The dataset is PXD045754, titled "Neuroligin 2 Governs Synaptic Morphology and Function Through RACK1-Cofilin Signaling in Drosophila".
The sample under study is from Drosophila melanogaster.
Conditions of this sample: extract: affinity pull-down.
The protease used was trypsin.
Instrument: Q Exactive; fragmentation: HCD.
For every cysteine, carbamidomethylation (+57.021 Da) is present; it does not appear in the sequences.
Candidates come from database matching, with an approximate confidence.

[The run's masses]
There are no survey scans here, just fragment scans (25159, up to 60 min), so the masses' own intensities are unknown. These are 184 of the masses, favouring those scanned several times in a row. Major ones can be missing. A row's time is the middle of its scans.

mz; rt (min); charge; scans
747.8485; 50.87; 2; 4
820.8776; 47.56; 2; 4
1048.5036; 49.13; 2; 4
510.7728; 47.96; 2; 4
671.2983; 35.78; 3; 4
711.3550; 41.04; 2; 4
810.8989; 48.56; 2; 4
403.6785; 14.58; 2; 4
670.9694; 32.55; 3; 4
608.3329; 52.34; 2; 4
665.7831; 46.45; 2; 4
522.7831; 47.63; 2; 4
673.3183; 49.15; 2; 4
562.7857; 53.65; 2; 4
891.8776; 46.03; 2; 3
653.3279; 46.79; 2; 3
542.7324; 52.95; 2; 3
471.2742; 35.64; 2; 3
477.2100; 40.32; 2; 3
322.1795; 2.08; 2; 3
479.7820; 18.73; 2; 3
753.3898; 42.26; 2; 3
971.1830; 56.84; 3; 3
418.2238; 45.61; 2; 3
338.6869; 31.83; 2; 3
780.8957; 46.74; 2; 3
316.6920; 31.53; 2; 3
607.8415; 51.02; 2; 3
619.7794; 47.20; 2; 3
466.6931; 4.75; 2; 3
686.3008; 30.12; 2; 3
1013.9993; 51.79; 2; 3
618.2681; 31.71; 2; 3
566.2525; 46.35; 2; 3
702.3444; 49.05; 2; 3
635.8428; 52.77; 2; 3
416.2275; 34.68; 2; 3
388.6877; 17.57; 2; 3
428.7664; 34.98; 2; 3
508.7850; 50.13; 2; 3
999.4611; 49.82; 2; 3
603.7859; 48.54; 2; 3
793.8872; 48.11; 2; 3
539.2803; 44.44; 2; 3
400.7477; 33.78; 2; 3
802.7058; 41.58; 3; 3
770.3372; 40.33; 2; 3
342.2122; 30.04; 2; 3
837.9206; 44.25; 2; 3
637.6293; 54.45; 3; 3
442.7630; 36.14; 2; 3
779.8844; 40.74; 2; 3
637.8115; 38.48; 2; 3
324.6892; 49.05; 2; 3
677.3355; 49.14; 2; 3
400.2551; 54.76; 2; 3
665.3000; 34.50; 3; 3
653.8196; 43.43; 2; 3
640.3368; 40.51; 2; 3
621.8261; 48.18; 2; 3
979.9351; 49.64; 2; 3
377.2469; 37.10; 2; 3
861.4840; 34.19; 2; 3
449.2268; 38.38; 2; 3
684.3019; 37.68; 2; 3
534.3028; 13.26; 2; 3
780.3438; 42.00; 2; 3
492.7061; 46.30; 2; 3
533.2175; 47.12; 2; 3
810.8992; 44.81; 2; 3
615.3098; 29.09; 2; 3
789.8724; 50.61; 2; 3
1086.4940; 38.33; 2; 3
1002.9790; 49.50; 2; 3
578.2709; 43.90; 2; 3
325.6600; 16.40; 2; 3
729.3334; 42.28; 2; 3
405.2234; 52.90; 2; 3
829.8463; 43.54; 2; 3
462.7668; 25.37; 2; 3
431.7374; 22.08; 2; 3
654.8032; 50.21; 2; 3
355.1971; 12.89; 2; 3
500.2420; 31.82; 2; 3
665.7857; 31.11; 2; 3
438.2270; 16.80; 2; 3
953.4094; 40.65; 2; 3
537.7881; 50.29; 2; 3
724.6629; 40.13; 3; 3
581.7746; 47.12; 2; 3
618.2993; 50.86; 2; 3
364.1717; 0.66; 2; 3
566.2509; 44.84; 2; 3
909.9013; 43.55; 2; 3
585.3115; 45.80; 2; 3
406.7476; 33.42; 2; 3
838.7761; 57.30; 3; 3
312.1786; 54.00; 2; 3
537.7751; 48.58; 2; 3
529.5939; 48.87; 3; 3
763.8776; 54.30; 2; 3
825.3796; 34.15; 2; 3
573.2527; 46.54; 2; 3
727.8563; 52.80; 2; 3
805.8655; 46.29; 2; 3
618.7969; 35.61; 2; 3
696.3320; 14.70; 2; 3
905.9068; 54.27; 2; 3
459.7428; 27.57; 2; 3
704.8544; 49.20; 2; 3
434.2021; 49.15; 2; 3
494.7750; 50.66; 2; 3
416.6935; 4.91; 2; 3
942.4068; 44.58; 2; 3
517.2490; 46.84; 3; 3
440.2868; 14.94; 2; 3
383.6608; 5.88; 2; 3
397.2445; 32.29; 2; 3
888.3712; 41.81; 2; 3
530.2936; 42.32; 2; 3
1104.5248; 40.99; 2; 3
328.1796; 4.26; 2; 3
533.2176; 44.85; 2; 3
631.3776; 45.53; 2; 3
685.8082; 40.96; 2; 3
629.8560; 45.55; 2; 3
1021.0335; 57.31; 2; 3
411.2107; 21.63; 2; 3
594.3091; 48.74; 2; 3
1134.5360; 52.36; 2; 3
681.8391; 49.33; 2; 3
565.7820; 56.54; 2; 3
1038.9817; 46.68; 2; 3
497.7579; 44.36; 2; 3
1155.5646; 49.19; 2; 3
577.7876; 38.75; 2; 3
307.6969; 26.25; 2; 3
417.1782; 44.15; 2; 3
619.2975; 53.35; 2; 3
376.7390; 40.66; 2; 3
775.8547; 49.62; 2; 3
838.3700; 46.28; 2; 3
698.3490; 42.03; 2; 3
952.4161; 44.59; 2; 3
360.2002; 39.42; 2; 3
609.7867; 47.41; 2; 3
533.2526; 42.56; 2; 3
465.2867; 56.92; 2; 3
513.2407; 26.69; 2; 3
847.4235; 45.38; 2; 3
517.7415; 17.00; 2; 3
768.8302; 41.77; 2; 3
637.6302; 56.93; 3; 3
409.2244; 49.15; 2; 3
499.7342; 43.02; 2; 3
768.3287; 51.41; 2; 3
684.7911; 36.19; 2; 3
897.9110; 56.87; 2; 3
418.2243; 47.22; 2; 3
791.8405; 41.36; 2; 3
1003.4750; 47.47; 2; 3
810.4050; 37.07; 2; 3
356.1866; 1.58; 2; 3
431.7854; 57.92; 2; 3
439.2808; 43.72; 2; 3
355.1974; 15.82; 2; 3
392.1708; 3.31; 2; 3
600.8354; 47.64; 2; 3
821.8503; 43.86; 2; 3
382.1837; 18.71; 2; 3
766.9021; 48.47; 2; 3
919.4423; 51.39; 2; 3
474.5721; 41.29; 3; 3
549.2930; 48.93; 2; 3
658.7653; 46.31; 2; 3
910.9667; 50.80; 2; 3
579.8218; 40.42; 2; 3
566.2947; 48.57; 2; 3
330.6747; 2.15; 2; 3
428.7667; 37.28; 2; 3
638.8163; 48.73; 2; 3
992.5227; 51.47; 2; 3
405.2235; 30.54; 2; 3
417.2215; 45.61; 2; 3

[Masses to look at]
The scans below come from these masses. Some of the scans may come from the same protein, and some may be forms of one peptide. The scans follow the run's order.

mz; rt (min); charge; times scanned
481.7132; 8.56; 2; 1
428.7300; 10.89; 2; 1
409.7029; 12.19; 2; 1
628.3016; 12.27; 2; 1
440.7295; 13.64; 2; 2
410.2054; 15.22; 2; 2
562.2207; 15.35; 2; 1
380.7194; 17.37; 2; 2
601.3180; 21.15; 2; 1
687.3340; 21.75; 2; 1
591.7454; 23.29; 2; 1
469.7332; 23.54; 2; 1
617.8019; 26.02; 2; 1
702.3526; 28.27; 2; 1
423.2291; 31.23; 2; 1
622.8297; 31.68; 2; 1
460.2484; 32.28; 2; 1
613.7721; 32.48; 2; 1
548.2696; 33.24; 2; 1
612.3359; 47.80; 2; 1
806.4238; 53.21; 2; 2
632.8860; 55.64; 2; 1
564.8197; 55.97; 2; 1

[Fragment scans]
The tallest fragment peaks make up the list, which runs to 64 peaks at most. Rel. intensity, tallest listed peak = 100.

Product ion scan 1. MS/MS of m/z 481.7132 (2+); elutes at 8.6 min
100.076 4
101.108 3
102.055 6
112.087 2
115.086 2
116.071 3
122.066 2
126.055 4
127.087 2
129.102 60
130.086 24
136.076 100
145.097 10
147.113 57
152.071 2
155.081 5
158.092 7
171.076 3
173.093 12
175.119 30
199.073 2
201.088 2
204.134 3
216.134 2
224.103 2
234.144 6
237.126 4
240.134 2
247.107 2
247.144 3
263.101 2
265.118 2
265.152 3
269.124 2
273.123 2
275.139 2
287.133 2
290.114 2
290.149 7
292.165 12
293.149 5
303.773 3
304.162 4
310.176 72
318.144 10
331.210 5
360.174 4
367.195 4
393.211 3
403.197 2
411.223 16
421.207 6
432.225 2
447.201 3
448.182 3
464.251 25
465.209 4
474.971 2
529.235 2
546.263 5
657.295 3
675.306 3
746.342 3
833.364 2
Matches:
  ESAENQER (fairly high)
Protein: LD39986p (Rab10, O15971)
Fragment annotation:
175.119  y1
304.162  y2
432.225  y3
546.263  y4
675.306  y5
746.342  y6
158.092  y1-NH3
287.133  y2-NH3
529.235  y4-NH3
657.295  y5-H2O
199.073  b2-H2O
102.055  a1
112.087  imm R-NH3

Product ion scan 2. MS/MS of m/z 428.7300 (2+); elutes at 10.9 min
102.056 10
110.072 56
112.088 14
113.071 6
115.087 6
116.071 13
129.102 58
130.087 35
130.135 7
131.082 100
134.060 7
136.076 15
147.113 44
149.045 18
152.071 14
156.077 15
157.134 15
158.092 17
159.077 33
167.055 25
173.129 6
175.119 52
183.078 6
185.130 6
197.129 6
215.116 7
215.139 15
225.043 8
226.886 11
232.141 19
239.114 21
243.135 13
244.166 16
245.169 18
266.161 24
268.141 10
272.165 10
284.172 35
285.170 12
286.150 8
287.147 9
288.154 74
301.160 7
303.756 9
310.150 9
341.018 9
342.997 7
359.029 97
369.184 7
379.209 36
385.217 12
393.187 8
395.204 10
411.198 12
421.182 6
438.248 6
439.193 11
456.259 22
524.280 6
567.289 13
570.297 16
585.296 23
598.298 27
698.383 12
Matches:
  SALEATHK (high)
Protein: Alcohol dehydrogenase class-3 (Fdh, P46415)
Fragment annotation:
147.113  y1
284.172  y2
385.217  y3
456.259  y4
585.296  y5
698.383  y6
159.077  b2
272.165  b3
129.102  y1-H2O
130.087  y1-NH3
266.161  y2-H2O
438.248  y4-H2O
567.289  y5-H2O
131.082  a2
244.166  a3
310.150  internal ATH
439.193  internal EATH
102.056  imm E
110.072  imm H

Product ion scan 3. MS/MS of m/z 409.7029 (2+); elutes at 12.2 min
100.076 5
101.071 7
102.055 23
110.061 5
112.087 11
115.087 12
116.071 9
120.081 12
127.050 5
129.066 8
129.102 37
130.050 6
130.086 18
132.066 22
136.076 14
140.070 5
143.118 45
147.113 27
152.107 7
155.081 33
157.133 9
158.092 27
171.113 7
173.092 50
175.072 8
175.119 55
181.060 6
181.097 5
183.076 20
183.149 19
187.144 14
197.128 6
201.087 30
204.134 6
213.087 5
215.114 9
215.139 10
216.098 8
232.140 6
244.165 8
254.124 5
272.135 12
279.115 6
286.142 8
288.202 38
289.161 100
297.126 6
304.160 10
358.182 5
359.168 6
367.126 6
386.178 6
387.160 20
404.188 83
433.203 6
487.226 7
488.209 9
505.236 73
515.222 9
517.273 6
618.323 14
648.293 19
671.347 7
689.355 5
Matches:
  EALTN[Deamidated]GGR (high)
Protein: Trifunctional purine biosynthetic protein adenosine-3 (Gart, P00967)
Fragment annotation:
175.119  y1
232.140  y2
289.161  y3
404.188  y4
505.236  y5
618.323  y6
689.355  y7
201.087  b2
158.092  y1-NH3
215.114  y2-NH3
272.135  y3-NH3
386.178  y4-H2O
387.160  y4-NH3
487.226  y5-H2O
488.209  y5-NH3
671.347  y7-H2O
183.076  b2-H2O
102.055  a1
173.092  a2
187.144  internal LT-CO
197.128  internal LT-H2O
215.139  internal LT
112.087  imm R-NH3

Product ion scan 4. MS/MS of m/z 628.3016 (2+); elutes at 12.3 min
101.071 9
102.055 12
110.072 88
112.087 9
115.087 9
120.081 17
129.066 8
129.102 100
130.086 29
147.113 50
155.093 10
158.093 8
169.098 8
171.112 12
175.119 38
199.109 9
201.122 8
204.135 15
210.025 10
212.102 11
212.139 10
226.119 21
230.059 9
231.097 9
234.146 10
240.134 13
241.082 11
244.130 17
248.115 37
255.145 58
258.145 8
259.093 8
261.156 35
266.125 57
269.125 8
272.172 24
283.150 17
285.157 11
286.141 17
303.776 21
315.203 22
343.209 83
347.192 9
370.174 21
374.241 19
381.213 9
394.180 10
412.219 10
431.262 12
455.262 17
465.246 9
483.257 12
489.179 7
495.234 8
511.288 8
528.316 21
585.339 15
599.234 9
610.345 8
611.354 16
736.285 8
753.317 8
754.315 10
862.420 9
Matches:
  GAHQTEEEINK (high)
Protein: MIP18 family protein galla-1 (galla-1, Q9V968)
Fragment annotation:
147.113  y1
261.156  y2
374.241  y3
862.420  y7
129.066  b2
266.125  b3
394.180  b4
495.234  b5
753.317  b7
129.102  y1-H2O
130.086  y1-NH3
244.130  y2-NH3
736.285  b7-NH3
101.071  a2
102.055  imm E
110.072  imm H

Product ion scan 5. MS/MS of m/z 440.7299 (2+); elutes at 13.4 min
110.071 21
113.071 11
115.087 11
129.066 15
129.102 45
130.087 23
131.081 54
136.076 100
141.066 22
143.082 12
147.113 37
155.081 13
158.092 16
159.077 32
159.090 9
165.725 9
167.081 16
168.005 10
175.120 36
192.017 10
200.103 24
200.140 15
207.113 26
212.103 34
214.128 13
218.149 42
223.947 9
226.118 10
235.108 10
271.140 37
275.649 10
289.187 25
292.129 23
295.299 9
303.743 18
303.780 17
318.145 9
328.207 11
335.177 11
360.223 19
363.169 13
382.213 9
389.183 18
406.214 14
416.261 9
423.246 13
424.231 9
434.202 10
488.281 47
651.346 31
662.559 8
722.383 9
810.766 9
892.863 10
Matches:
  ASAYGAAAAK (high)
Protein: 1-Acylglycerol-3-phosphate O-acyltransferase 4, isoform A (Agpat4, Q9VV49)
Fragment annotation:
147.113  y1
218.149  y2
289.187  y3
360.223  y4
488.281  y6
651.346  y7
722.383  y8
159.077  b2
129.102  y1-H2O
130.087  y1-NH3
200.140  y2-H2O
141.066  b2-H2O
212.103  b3-H2O
131.081  a2
115.087  internal AA-CO
129.066  internal GA
143.082  internal AA
200.103  internal GAA
207.113  internal AY-CO
235.108  internal AY
271.140  internal GAAA
292.129  internal AYG
136.076  imm Y

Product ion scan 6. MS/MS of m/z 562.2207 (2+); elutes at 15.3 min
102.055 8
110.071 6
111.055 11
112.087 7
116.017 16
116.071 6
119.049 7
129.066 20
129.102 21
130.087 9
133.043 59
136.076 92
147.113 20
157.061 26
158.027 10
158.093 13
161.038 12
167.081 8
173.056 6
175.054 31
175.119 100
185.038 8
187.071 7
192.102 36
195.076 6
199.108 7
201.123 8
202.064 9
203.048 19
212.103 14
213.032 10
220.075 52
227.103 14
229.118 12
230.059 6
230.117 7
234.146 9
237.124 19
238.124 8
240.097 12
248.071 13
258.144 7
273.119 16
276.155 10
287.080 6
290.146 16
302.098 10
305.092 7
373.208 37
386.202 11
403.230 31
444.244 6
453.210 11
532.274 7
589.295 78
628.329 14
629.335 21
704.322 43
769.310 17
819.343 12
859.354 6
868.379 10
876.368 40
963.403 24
Matches:
  CSGDDGELDR (high)
Protein: Cystatin-like protein (Cys, P23779)
Fragment annotation:
175.119  y1
290.146  y2
403.230  y3
532.274  y4
589.295  y5
704.322  y6
819.343  y7
876.368  y8
963.403  y9
248.071  b2
305.092  b3
158.093  y1-NH3
273.119  y2-NH3
386.202  y3-NH3
230.059  b2-H2O
287.080  b3-H2O
133.043  a1
220.075  a2
173.056  internal GD
187.071  internal GE
201.123  internal LD-CO
229.118  internal LD
302.098  internal DGE
102.055  imm E
112.087  imm R-NH3

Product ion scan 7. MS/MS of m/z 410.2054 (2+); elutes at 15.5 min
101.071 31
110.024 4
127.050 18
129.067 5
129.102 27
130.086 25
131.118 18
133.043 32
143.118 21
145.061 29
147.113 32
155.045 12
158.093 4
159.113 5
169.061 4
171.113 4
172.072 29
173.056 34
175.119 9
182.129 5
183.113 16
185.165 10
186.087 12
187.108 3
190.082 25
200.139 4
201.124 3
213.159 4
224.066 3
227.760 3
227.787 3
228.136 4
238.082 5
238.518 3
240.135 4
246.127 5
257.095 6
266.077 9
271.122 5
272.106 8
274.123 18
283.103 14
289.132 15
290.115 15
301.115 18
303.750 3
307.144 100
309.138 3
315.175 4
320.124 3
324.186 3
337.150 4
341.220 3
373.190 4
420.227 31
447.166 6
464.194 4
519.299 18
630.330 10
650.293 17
Matches:
  DGQVLCK (high)
Protein: Muscle-specific protein 20 (Mp20, P14318)
Fragment annotation:
147.113  y1
307.144  y2
420.227  y3
519.299  y4
173.056  b2
301.115  b3
129.102  y1-H2O
130.086  y1-NH3
289.132  y2-H2O
290.115  y2-NH3
630.330  y5-NH3
155.045  b2-H2O
283.103  b3-H2O
145.061  a2
158.093  internal GQ-CO
185.165  internal VL-CO
186.087  internal GQ
200.139  internal QV-CO
213.159  internal VL
228.136  internal QV
246.127  internal LC-CO
274.123  internal LC
341.220  internal QVL
373.190  internal VLC
101.071  imm Q
133.043  imm C(cam)

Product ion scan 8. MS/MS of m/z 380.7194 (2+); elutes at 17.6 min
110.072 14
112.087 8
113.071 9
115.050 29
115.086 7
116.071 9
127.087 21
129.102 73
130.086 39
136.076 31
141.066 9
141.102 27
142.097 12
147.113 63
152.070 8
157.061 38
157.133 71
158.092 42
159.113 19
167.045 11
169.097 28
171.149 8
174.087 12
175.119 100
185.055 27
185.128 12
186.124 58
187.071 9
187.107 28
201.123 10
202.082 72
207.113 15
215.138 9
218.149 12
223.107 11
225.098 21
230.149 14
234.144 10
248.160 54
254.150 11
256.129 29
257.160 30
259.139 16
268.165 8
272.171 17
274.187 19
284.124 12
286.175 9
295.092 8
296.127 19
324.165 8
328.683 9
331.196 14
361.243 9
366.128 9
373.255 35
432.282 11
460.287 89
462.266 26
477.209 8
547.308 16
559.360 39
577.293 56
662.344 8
Matches:
  SNVSVVR (high)
Protein: MIP18 family protein galla-1 (galla-1, Q9V968)
Fragment annotation:
175.119  y1
274.187  y2
373.255  y3
460.287  y4
559.360  y5
202.082  b2
158.092  y1-NH3
257.160  y2-NH3
185.055  b2-NH3
284.124  b3-NH3
174.087  a2
268.165  internal VSV-H2O
286.175  internal VSV
112.087  imm R-NH3

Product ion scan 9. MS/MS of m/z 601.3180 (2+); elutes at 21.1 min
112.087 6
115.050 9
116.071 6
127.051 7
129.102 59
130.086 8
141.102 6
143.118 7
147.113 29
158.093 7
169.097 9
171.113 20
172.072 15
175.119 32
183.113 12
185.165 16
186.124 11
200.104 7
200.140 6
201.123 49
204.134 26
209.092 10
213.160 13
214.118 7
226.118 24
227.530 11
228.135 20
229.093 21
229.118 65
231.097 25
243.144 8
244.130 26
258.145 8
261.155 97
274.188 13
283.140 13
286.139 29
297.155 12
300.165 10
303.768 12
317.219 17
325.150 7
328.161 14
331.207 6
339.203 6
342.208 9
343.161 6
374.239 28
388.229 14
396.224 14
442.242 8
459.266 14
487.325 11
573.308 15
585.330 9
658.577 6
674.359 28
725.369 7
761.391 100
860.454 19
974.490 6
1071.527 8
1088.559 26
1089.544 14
Matches:
  IGGNVSTNAGGVR (high)
Protein: D-2-hydroxyglutarate dehydrogenase, mitochondrial (CG3835, A0A0F6QCQ6)
Fragment annotation:
175.119  y1
274.188  y2
331.207  y3
388.229  y4
459.266  y5
573.308  y6
674.359  y7
761.391  y8
860.454  y9
974.490  y10
1088.559  y12
171.113  b2
228.135  b3
158.093  y1-NH3
442.242  y5-NH3
1071.527  y12-NH3
325.150  b4-NH3
725.369  b8-H2O
143.118  a2
200.140  a3
214.118  internal GGV
229.093  internal GGN
328.161  internal GGNV
112.087  imm R-NH3

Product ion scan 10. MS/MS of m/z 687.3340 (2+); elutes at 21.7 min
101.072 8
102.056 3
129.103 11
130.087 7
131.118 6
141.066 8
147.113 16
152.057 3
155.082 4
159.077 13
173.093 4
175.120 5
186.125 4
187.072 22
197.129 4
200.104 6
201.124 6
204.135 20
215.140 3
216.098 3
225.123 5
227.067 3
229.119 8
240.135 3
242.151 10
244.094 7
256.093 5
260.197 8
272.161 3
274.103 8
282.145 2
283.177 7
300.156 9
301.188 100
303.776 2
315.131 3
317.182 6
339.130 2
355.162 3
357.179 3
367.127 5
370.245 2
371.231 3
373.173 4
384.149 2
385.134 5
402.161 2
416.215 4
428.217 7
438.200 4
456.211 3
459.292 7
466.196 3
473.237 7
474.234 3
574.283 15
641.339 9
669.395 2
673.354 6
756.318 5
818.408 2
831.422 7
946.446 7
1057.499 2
Matches:
  GEIQDGTVTGDPGK (high)
Protein: D-2-hydroxyglutarate dehydrogenase, mitochondrial (CG3835, A0A0F6QCQ6)
Fragment annotation:
147.113  y1
204.135  y2
301.188  y3
416.215  y4
473.237  y5
574.283  y6
673.354  y7
831.422  y9
946.446  y10
187.072  b2
300.156  b3
428.217  b4
129.103  y1-H2O
130.087  y1-NH3
186.125  y2-H2O
283.177  y3-H2O
456.211  y5-NH3
282.145  b3-H2O
159.077  a2
272.161  a3
155.082  internal PG
201.124  internal TV
216.098  internal QD-CO
242.151  internal IQ
244.094  internal QD
256.093  internal DGT-H2O
274.103  internal DGT
357.179  internal IQD
373.173  internal DGTV
402.161  internal QDGT
101.072  imm Q
102.056  imm E

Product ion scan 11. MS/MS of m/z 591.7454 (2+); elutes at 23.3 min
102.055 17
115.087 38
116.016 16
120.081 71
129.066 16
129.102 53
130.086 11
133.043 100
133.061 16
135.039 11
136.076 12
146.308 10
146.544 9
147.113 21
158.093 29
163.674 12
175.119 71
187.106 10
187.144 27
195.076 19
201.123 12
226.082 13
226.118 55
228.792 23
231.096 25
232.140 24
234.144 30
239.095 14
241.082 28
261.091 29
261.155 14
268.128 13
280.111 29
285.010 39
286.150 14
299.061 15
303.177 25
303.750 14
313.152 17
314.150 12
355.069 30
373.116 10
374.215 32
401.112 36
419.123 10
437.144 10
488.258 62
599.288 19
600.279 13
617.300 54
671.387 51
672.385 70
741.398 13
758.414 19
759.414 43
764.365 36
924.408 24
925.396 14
Matches:
  EECFENAAGR (high)
Protein: Trifunctional purine biosynthetic protein adenosine-3 (Gart, P00967)
Fragment annotation:
175.119  y1
232.140  y2
303.177  y3
374.215  y4
488.258  y5
617.300  y6
764.365  y7
419.123  b3
158.093  y1-NH3
286.150  y3-NH3
599.288  y6-H2O
600.279  y6-NH3
241.082  b2-H2O
401.112  b3-H2O
102.055  a1
231.096  a2
120.081  imm F
133.043  imm C(cam)

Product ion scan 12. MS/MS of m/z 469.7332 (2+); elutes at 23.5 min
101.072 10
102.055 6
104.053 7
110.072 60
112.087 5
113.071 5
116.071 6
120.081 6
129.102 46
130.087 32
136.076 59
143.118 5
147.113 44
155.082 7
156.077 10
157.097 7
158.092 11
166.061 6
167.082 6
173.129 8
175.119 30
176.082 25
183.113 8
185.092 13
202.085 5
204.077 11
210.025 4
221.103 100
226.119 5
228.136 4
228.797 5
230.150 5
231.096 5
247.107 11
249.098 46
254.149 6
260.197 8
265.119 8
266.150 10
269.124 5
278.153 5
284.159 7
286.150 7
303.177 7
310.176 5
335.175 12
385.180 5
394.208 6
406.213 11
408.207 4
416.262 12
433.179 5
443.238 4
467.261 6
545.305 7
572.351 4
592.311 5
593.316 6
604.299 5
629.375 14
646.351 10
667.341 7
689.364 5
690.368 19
Matches:
  EYTELQR (fairly high)
Protein: WASH complex subunit 4 (SWIP, Q9VXH9)
Fragment annotation:
175.119  y1
303.177  y2
416.262  y3
545.305  y4
646.351  y5
158.092  y1-NH3
286.150  y2-NH3
102.055  a1
265.119  a2
101.072  imm Q
112.087  imm R-NH3
136.076  imm Y

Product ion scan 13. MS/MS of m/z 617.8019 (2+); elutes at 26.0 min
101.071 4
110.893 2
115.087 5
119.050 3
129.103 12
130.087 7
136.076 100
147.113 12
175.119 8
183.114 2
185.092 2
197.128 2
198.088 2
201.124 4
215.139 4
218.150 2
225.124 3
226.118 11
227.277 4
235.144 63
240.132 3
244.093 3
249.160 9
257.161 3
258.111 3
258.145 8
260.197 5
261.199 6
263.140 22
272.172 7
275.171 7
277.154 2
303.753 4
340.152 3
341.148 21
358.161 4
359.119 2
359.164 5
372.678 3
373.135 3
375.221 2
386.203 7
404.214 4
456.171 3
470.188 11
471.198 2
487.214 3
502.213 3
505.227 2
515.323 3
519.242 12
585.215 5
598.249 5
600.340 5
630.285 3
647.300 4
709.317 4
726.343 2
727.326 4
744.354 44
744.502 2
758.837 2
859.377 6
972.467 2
Matches:
  VYIDPQDEQK (high)
Protein: 1-Acylglycerol-3-phosphate O-acyltransferase 4, isoform A (Agpat4, Q9VV49)
Fragment annotation:
147.113  y1
275.171  y2
404.214  y3
519.242  y4
647.300  y5
744.354  y6
372.678  y6++
859.377  y7
972.467  y8
263.140  b2
129.103  y1-H2O
130.087  y1-NH3
257.161  y2-H2O
258.145  y2-NH3
386.203  y3-H2O
502.213  y4-NH3
726.343  y6-H2O
727.326  y6-NH3
235.144  a2
226.118  internal PQ
244.093  internal QD
249.160  internal YI-CO
277.154  internal YI
341.148  internal DPQ
373.135  internal QDE
456.171  internal DPQD
470.188  internal PQDE
598.249  internal PQDEQ
101.071  imm Q
136.076  imm Y

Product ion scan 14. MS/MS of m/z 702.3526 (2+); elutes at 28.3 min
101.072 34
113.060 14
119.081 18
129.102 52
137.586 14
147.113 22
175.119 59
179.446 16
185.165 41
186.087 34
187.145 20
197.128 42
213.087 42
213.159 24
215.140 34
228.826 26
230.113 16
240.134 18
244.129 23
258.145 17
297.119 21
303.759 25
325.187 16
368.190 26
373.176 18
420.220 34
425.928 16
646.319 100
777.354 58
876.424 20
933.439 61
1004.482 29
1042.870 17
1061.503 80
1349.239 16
Matches:
  LTQGAGVMPEGTSR (high)
Protein: Alcohol dehydrogenase class-3 (Fdh, P46415)
Fragment annotation:
175.119  y1
420.220  y4
646.319  y6
777.354  y7
876.424  y8
933.439  y9
1004.482  y10
1061.503  y11
215.140  b2
197.128  b2-H2O
325.187  b3-H2O
187.145  a2
186.087  internal QG
230.113  internal TQ
101.072  imm Q

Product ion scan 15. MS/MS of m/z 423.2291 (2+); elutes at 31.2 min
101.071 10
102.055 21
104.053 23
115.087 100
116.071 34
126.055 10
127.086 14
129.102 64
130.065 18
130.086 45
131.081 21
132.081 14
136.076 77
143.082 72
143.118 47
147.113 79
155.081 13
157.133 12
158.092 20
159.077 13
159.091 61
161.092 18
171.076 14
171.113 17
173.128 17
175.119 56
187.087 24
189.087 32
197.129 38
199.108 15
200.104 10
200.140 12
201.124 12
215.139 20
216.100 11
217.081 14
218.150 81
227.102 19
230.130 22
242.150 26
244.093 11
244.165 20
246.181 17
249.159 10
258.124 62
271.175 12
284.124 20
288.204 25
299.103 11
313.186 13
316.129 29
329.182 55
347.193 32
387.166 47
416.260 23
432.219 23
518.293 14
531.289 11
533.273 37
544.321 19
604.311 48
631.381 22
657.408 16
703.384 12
Matches:
  AAVAWEAK (high)
Protein: Alcohol dehydrogenase class-3 (Fdh, P46415)
Fragment annotation:
147.113  y1
218.150  y2
347.193  y3
533.273  y4
604.311  y5
703.384  y6
143.082  b2
242.150  b3
313.186  b4
129.102  y1-H2O
130.086  y1-NH3
200.140  y2-H2O
201.124  y2-NH3
329.182  y3-H2O
115.087  a2
387.166  internal AWE
102.055  imm E
159.091  imm W

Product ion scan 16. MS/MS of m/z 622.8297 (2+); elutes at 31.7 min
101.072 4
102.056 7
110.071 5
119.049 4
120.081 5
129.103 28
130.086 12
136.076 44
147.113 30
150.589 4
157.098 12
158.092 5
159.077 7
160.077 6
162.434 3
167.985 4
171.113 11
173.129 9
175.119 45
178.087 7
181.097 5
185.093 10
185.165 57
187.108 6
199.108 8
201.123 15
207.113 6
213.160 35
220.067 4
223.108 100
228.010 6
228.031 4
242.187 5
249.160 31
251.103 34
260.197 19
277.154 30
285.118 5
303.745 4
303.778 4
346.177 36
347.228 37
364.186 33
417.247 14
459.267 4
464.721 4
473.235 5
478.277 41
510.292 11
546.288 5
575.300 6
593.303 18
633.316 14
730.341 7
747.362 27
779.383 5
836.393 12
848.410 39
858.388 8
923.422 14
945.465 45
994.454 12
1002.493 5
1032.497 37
Matches:
  VLSPTNSELER (high)
Protein: Limpet, isoform K (Lmpt, Q7KUQ6)
Fragment annotation:
175.119  y1
417.247  y3
546.288  y4
633.316  y5
747.362  y6
848.410  y7
945.465  y8
473.235  y8++
1032.497  y9
213.160  b2
158.092  y1-NH3
730.341  y6-NH3
464.721  y8-NH3++
185.165  a2
102.056  imm E

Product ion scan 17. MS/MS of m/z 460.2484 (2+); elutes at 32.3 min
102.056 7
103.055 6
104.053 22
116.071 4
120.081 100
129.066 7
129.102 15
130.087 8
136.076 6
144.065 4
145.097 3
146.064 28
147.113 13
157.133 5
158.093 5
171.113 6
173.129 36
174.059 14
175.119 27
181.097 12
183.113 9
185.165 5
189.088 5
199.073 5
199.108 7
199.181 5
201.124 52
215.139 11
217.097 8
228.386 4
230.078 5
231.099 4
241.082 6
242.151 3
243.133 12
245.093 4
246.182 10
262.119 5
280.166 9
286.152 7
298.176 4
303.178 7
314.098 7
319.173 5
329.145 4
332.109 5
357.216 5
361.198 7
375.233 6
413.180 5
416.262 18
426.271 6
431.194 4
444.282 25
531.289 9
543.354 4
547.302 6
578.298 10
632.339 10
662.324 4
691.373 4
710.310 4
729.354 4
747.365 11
Matches:
  FNDVPTVK (high)
Protein: Protein unc-13 homolog 4B (stac, Q9VBY8)
Fragment annotation:
147.113  y1
246.182  y2
444.282  y4
543.354  y5
262.119  b2
129.102  y1-H2O
130.087  y1-NH3
426.271  y4-H2O
245.093  b2-NH3
280.166  internal VPT-H2O
298.176  internal VPT
329.145  internal NDV
120.081  imm F

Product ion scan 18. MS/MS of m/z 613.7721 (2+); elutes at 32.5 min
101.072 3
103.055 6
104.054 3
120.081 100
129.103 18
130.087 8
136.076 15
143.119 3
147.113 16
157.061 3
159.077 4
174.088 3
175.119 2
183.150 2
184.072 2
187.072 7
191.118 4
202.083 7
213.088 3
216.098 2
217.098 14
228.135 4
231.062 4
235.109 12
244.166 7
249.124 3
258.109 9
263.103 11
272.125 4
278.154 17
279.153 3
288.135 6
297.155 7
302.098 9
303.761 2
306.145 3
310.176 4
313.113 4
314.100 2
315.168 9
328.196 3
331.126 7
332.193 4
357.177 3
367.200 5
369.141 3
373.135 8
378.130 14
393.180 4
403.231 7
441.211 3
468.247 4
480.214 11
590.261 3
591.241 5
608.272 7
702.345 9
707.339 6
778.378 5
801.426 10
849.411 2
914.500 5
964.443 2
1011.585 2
Matches:
  FDDAAVQSDMK (high)
Protein: Heat shock 70 kDa protein cognate 4 (Hsc70-4, P11147)
Fragment annotation:
147.113  y1
278.154  y2
393.180  y3
480.214  y4
608.272  y5
707.339  y6
778.378  y7
849.411  y8
964.443  y9
263.103  b2
378.130  b3
129.103  y1-H2O
130.087  y1-NH3
590.261  y5-H2O
591.241  y5-NH3
235.109  a2
159.077  internal DA-CO
187.072  internal DA
216.098  internal QS
228.135  internal VQ
231.062  internal DD
258.109  internal DAA
297.155  internal VQS-H2O
302.098  internal DDA
313.113  internal QSD-H2O
315.168  internal VQS
331.126  internal QSD
357.177  internal DAAV
373.135  internal DDAA
101.072  imm Q
104.054  imm M
120.081  imm F

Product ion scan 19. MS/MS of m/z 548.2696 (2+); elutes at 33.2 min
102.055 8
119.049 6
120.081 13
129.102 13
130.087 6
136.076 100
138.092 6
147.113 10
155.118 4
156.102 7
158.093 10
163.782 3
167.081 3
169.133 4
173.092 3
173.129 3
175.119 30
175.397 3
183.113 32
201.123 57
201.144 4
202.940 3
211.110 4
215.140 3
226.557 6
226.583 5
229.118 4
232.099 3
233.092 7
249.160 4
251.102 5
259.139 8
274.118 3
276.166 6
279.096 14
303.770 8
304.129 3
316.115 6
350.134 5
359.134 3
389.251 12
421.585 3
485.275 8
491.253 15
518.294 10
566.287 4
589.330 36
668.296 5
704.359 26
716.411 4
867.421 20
Matches:
  EVYDAELTR (high)
Protein: Trifunctional purine biosynthetic protein adenosine-3 (Gart, P00967)
Fragment annotation:
175.119  y1
276.166  y2
389.251  y3
518.294  y4
589.330  y5
704.359  y6
867.421  y7
229.118  b2
158.093  y1-NH3
259.139  y2-NH3
211.110  b2-H2O
102.055  a1
201.123  a2
215.140  internal LT
251.102  internal YD-CO
279.096  internal YD
316.115  internal DAE
350.134  internal YDA
136.076  imm Y

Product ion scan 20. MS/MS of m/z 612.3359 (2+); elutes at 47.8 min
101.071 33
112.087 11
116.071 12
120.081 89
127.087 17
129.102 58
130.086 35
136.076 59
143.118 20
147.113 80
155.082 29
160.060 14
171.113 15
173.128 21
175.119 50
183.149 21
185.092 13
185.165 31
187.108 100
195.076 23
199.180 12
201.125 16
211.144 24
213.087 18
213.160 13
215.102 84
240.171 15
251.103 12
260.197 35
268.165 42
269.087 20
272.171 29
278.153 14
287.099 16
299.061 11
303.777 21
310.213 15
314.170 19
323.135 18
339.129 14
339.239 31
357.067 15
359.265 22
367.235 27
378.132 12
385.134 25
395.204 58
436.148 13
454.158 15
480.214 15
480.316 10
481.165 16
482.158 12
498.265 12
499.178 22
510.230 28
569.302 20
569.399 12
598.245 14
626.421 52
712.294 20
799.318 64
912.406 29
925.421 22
Matches:
  [Gln->pyro-Glu]-QTGDNVGPIVIK (high)
Protein: CDGSH iron-sulfur domain protein (Cisd, Q9VAM6)
Fragment annotation:
147.113  y1
260.197  y2
359.265  y3
569.399  y5
626.421  y6
213.087  b2
385.134  b4
499.178  b5
598.245  b6
129.102  y1-H2O
130.086  y1-NH3
195.076  b2-H2O
481.165  b5-H2O
185.092  a2
268.165  internal GPI
287.099  internal GDN
310.213  internal PIV
367.235  internal VGPI
101.071  imm Q
Another precursor seems to contribute: DVVLSSDDYGR, charge 2, m/z 613.29; its peaks: y1 175.119, b2 215.102, b3 314.170, y3 395.204, y4 510.230, y6 712.294, y7 799.318, y8 912.406

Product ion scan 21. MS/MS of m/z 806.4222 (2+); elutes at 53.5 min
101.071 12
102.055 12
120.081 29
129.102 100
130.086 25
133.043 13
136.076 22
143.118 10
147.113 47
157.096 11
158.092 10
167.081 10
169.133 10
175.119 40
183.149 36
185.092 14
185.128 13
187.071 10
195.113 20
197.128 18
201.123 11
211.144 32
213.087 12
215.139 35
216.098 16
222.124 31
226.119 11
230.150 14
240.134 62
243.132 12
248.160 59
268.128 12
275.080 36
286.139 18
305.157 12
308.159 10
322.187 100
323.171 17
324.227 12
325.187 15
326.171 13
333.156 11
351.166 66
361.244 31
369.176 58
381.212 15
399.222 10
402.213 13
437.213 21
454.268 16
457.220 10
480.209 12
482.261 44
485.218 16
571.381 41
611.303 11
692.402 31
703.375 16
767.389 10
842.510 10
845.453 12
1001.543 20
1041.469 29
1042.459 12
Matches:
  [Gln->pyro-Glu]-QKELEGVCNPIITK (high)
Protein: Heat shock 70 kDa protein cognate 4 (Hsc70-4, P11147)
Fragment annotation:
147.113  y1
248.160  y2
361.244  y3
571.381  y5
845.453  y7
1001.543  y9
240.134  b2
369.176  b3
482.261  b4
611.303  b5
767.389  b7
1041.469  b9
129.102  y1-H2O
130.086  y1-NH3
230.150  y2-H2O
222.124  b2-H2O
351.166  b3-H2O
454.268  a4
268.128  internal EGV-H2O
286.139  internal EGV
324.227  internal PII
325.187  internal NPI
399.222  internal LEGV
485.218  internal CNPI
101.071  imm Q
102.055  imm E
133.043  imm C(cam)

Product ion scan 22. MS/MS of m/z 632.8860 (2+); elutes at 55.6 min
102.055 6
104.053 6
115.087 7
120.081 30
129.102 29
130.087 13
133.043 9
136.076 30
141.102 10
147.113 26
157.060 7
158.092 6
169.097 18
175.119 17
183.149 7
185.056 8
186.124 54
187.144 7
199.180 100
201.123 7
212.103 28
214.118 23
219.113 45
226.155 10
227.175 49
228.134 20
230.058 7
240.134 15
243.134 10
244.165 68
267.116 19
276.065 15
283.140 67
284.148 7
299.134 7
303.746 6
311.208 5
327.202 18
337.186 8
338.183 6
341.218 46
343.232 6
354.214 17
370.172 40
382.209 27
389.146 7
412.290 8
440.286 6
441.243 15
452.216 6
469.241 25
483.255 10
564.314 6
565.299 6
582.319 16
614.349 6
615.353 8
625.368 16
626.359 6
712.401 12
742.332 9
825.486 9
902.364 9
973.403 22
Matches:
  LINVLSPNAVPK (high)
Protein: Muscle-specific protein 20 (Mp20, P14318)
Fragment annotation:
147.113  y1
244.165  y2
343.232  y3
625.368  y6
712.401  y7
825.486  y8
227.175  b2
341.218  b3
440.286  b4
129.102  y1-H2O
130.087  y1-NH3
226.155  y2-H2O
199.180  a2
412.290  a4
283.140  internal PNA
299.134  internal SPN
327.202  internal INV
370.172  internal SPNA
382.209  internal PNAV

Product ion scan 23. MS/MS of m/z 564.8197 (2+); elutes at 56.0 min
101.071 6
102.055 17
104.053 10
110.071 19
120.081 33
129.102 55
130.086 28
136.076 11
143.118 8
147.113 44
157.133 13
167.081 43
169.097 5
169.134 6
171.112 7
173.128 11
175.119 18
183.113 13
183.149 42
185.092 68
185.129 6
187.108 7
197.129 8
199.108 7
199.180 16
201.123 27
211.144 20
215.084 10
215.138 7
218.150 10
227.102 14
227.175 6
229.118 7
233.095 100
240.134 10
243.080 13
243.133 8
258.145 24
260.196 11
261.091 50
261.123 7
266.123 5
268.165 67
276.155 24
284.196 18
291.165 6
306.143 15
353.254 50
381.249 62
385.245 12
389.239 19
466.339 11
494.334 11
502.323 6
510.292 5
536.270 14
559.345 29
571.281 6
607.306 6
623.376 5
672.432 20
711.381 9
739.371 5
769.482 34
Matches:
  EMVPLGLIEK (high)
Protein: D-2-hydroxyglutarate dehydrogenase, mitochondrial (CG3835, A0A0F6QCQ6)
Fragment annotation:
147.113  y1
276.155  y2
389.239  y3
502.323  y4
559.345  y5
672.432  y6
769.482  y7
385.245  y7++
261.091  b2
129.102  y1-H2O
130.086  y1-NH3
258.145  y2-H2O
243.080  b2-H2O
102.055  a1
233.095  a2
268.165  internal PLG
284.196  internal LGL
381.249  internal PLGL
494.334  internal PLGLI
623.376  internal PLGLIE
104.053  imm M

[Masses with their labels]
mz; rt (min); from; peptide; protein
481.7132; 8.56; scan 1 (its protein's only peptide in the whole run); ESAENQER; Rab10 (rests on one peptide)
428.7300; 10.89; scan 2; SALEATHK; Fdh
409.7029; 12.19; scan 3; EALTN[Deamidated]GGR; Gart
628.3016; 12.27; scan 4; GAHQTEEEINK; galla-1
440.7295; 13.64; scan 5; ASAYGAAAAK; Agpat4
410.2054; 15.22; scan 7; DGQVLCK; Mp20
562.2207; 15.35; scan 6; CSGDDGELDR; Cys
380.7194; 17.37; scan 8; SNVSVVR; galla-1
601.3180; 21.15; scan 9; IGGNVSTNAGGVR; D-2-hydroxyglutarate dehydrogenase, mitochondrial (A0A0F6QCQ6)
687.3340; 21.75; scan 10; GEIQDGTVTGDPGK; D-2-hydroxyglutarate dehydrogenase, mitochondrial (A0A0F6QCQ6)
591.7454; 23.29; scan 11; EECFENAAGR; Gart
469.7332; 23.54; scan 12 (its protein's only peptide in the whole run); EYTELQR; SWIP (rests on one peptide)
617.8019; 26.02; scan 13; VYIDPQDEQK; Agpat4
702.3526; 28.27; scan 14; LTQGAGVMPEGTSR; Fdh
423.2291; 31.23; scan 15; AAVAWEAK; Fdh
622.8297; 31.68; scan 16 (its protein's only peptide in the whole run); VLSPTNSELER; Lmpt (rests on one peptide)
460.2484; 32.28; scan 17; FNDVPTVK; stac
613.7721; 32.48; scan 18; FDDAAVQSDMK; Hsc70-4
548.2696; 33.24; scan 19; EVYDAELTR; Gart
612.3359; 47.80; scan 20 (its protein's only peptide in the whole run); [Gln->pyro-Glu]-QTGDNVGPIVIK; Cisd (rests on one peptide)
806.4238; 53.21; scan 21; [Gln->pyro-Glu]-QKELEGVCNPIITK; Hsc70-4
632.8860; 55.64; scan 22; LINVLSPNAVPK; Mp20
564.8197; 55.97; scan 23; EMVPLGLIEK; D-2-hydroxyglutarate dehydrogenase, mitochondrial (A0A0F6QCQ6)

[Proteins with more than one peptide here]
- Scans 2, 14 and 15: 3 peptides of Alcohol dehydrogenase class-3 (Fdh, P46415). These scans cover residues 13-20, 119-132 and 282-289 of its 379 residues.
- Scans 3, 11 and 19: 3 peptides of Trifunctional purine biosynthetic protein adenosine-3 (Gart, P00967). These scans cover residues 382-389, 823-832 and 1220-1228 of its 1353 residues.
- Scans 4 and 8: 2 peptides of MIP18 family protein galla-1 (galla-1, Q9V968). These scans cover residues 132-138 and 179-189 of its 218 residues.
- Scans 5 and 13: 2 peptides of 1-Acylglycerol-3-phosphate O-acyltransferase 4, isoform A (Agpat4, Q9VV49). These scans cover residues 71-80 and 370-379 of its 380 residues.
- Scans 7 and 22: 2 peptides of Muscle-specific protein 20 (Mp20, P14318). These scans cover residues 47-65 of its 184 residues.
- Scans 9, 10 and 23: 3 peptides of D-2-hydroxyglutarate dehydrogenase, mitochondrial (CG3835, A0A0F6QCQ6). These scans cover residues 214-226, 380-393 and 402-411 of its 533 residues.
- Scans 18 and 21: 2 peptides of Heat shock 70 kDa protein cognate 4 (Hsc70-4, P11147). These scans cover residues 78-88 and 596-609 of its 651 residues.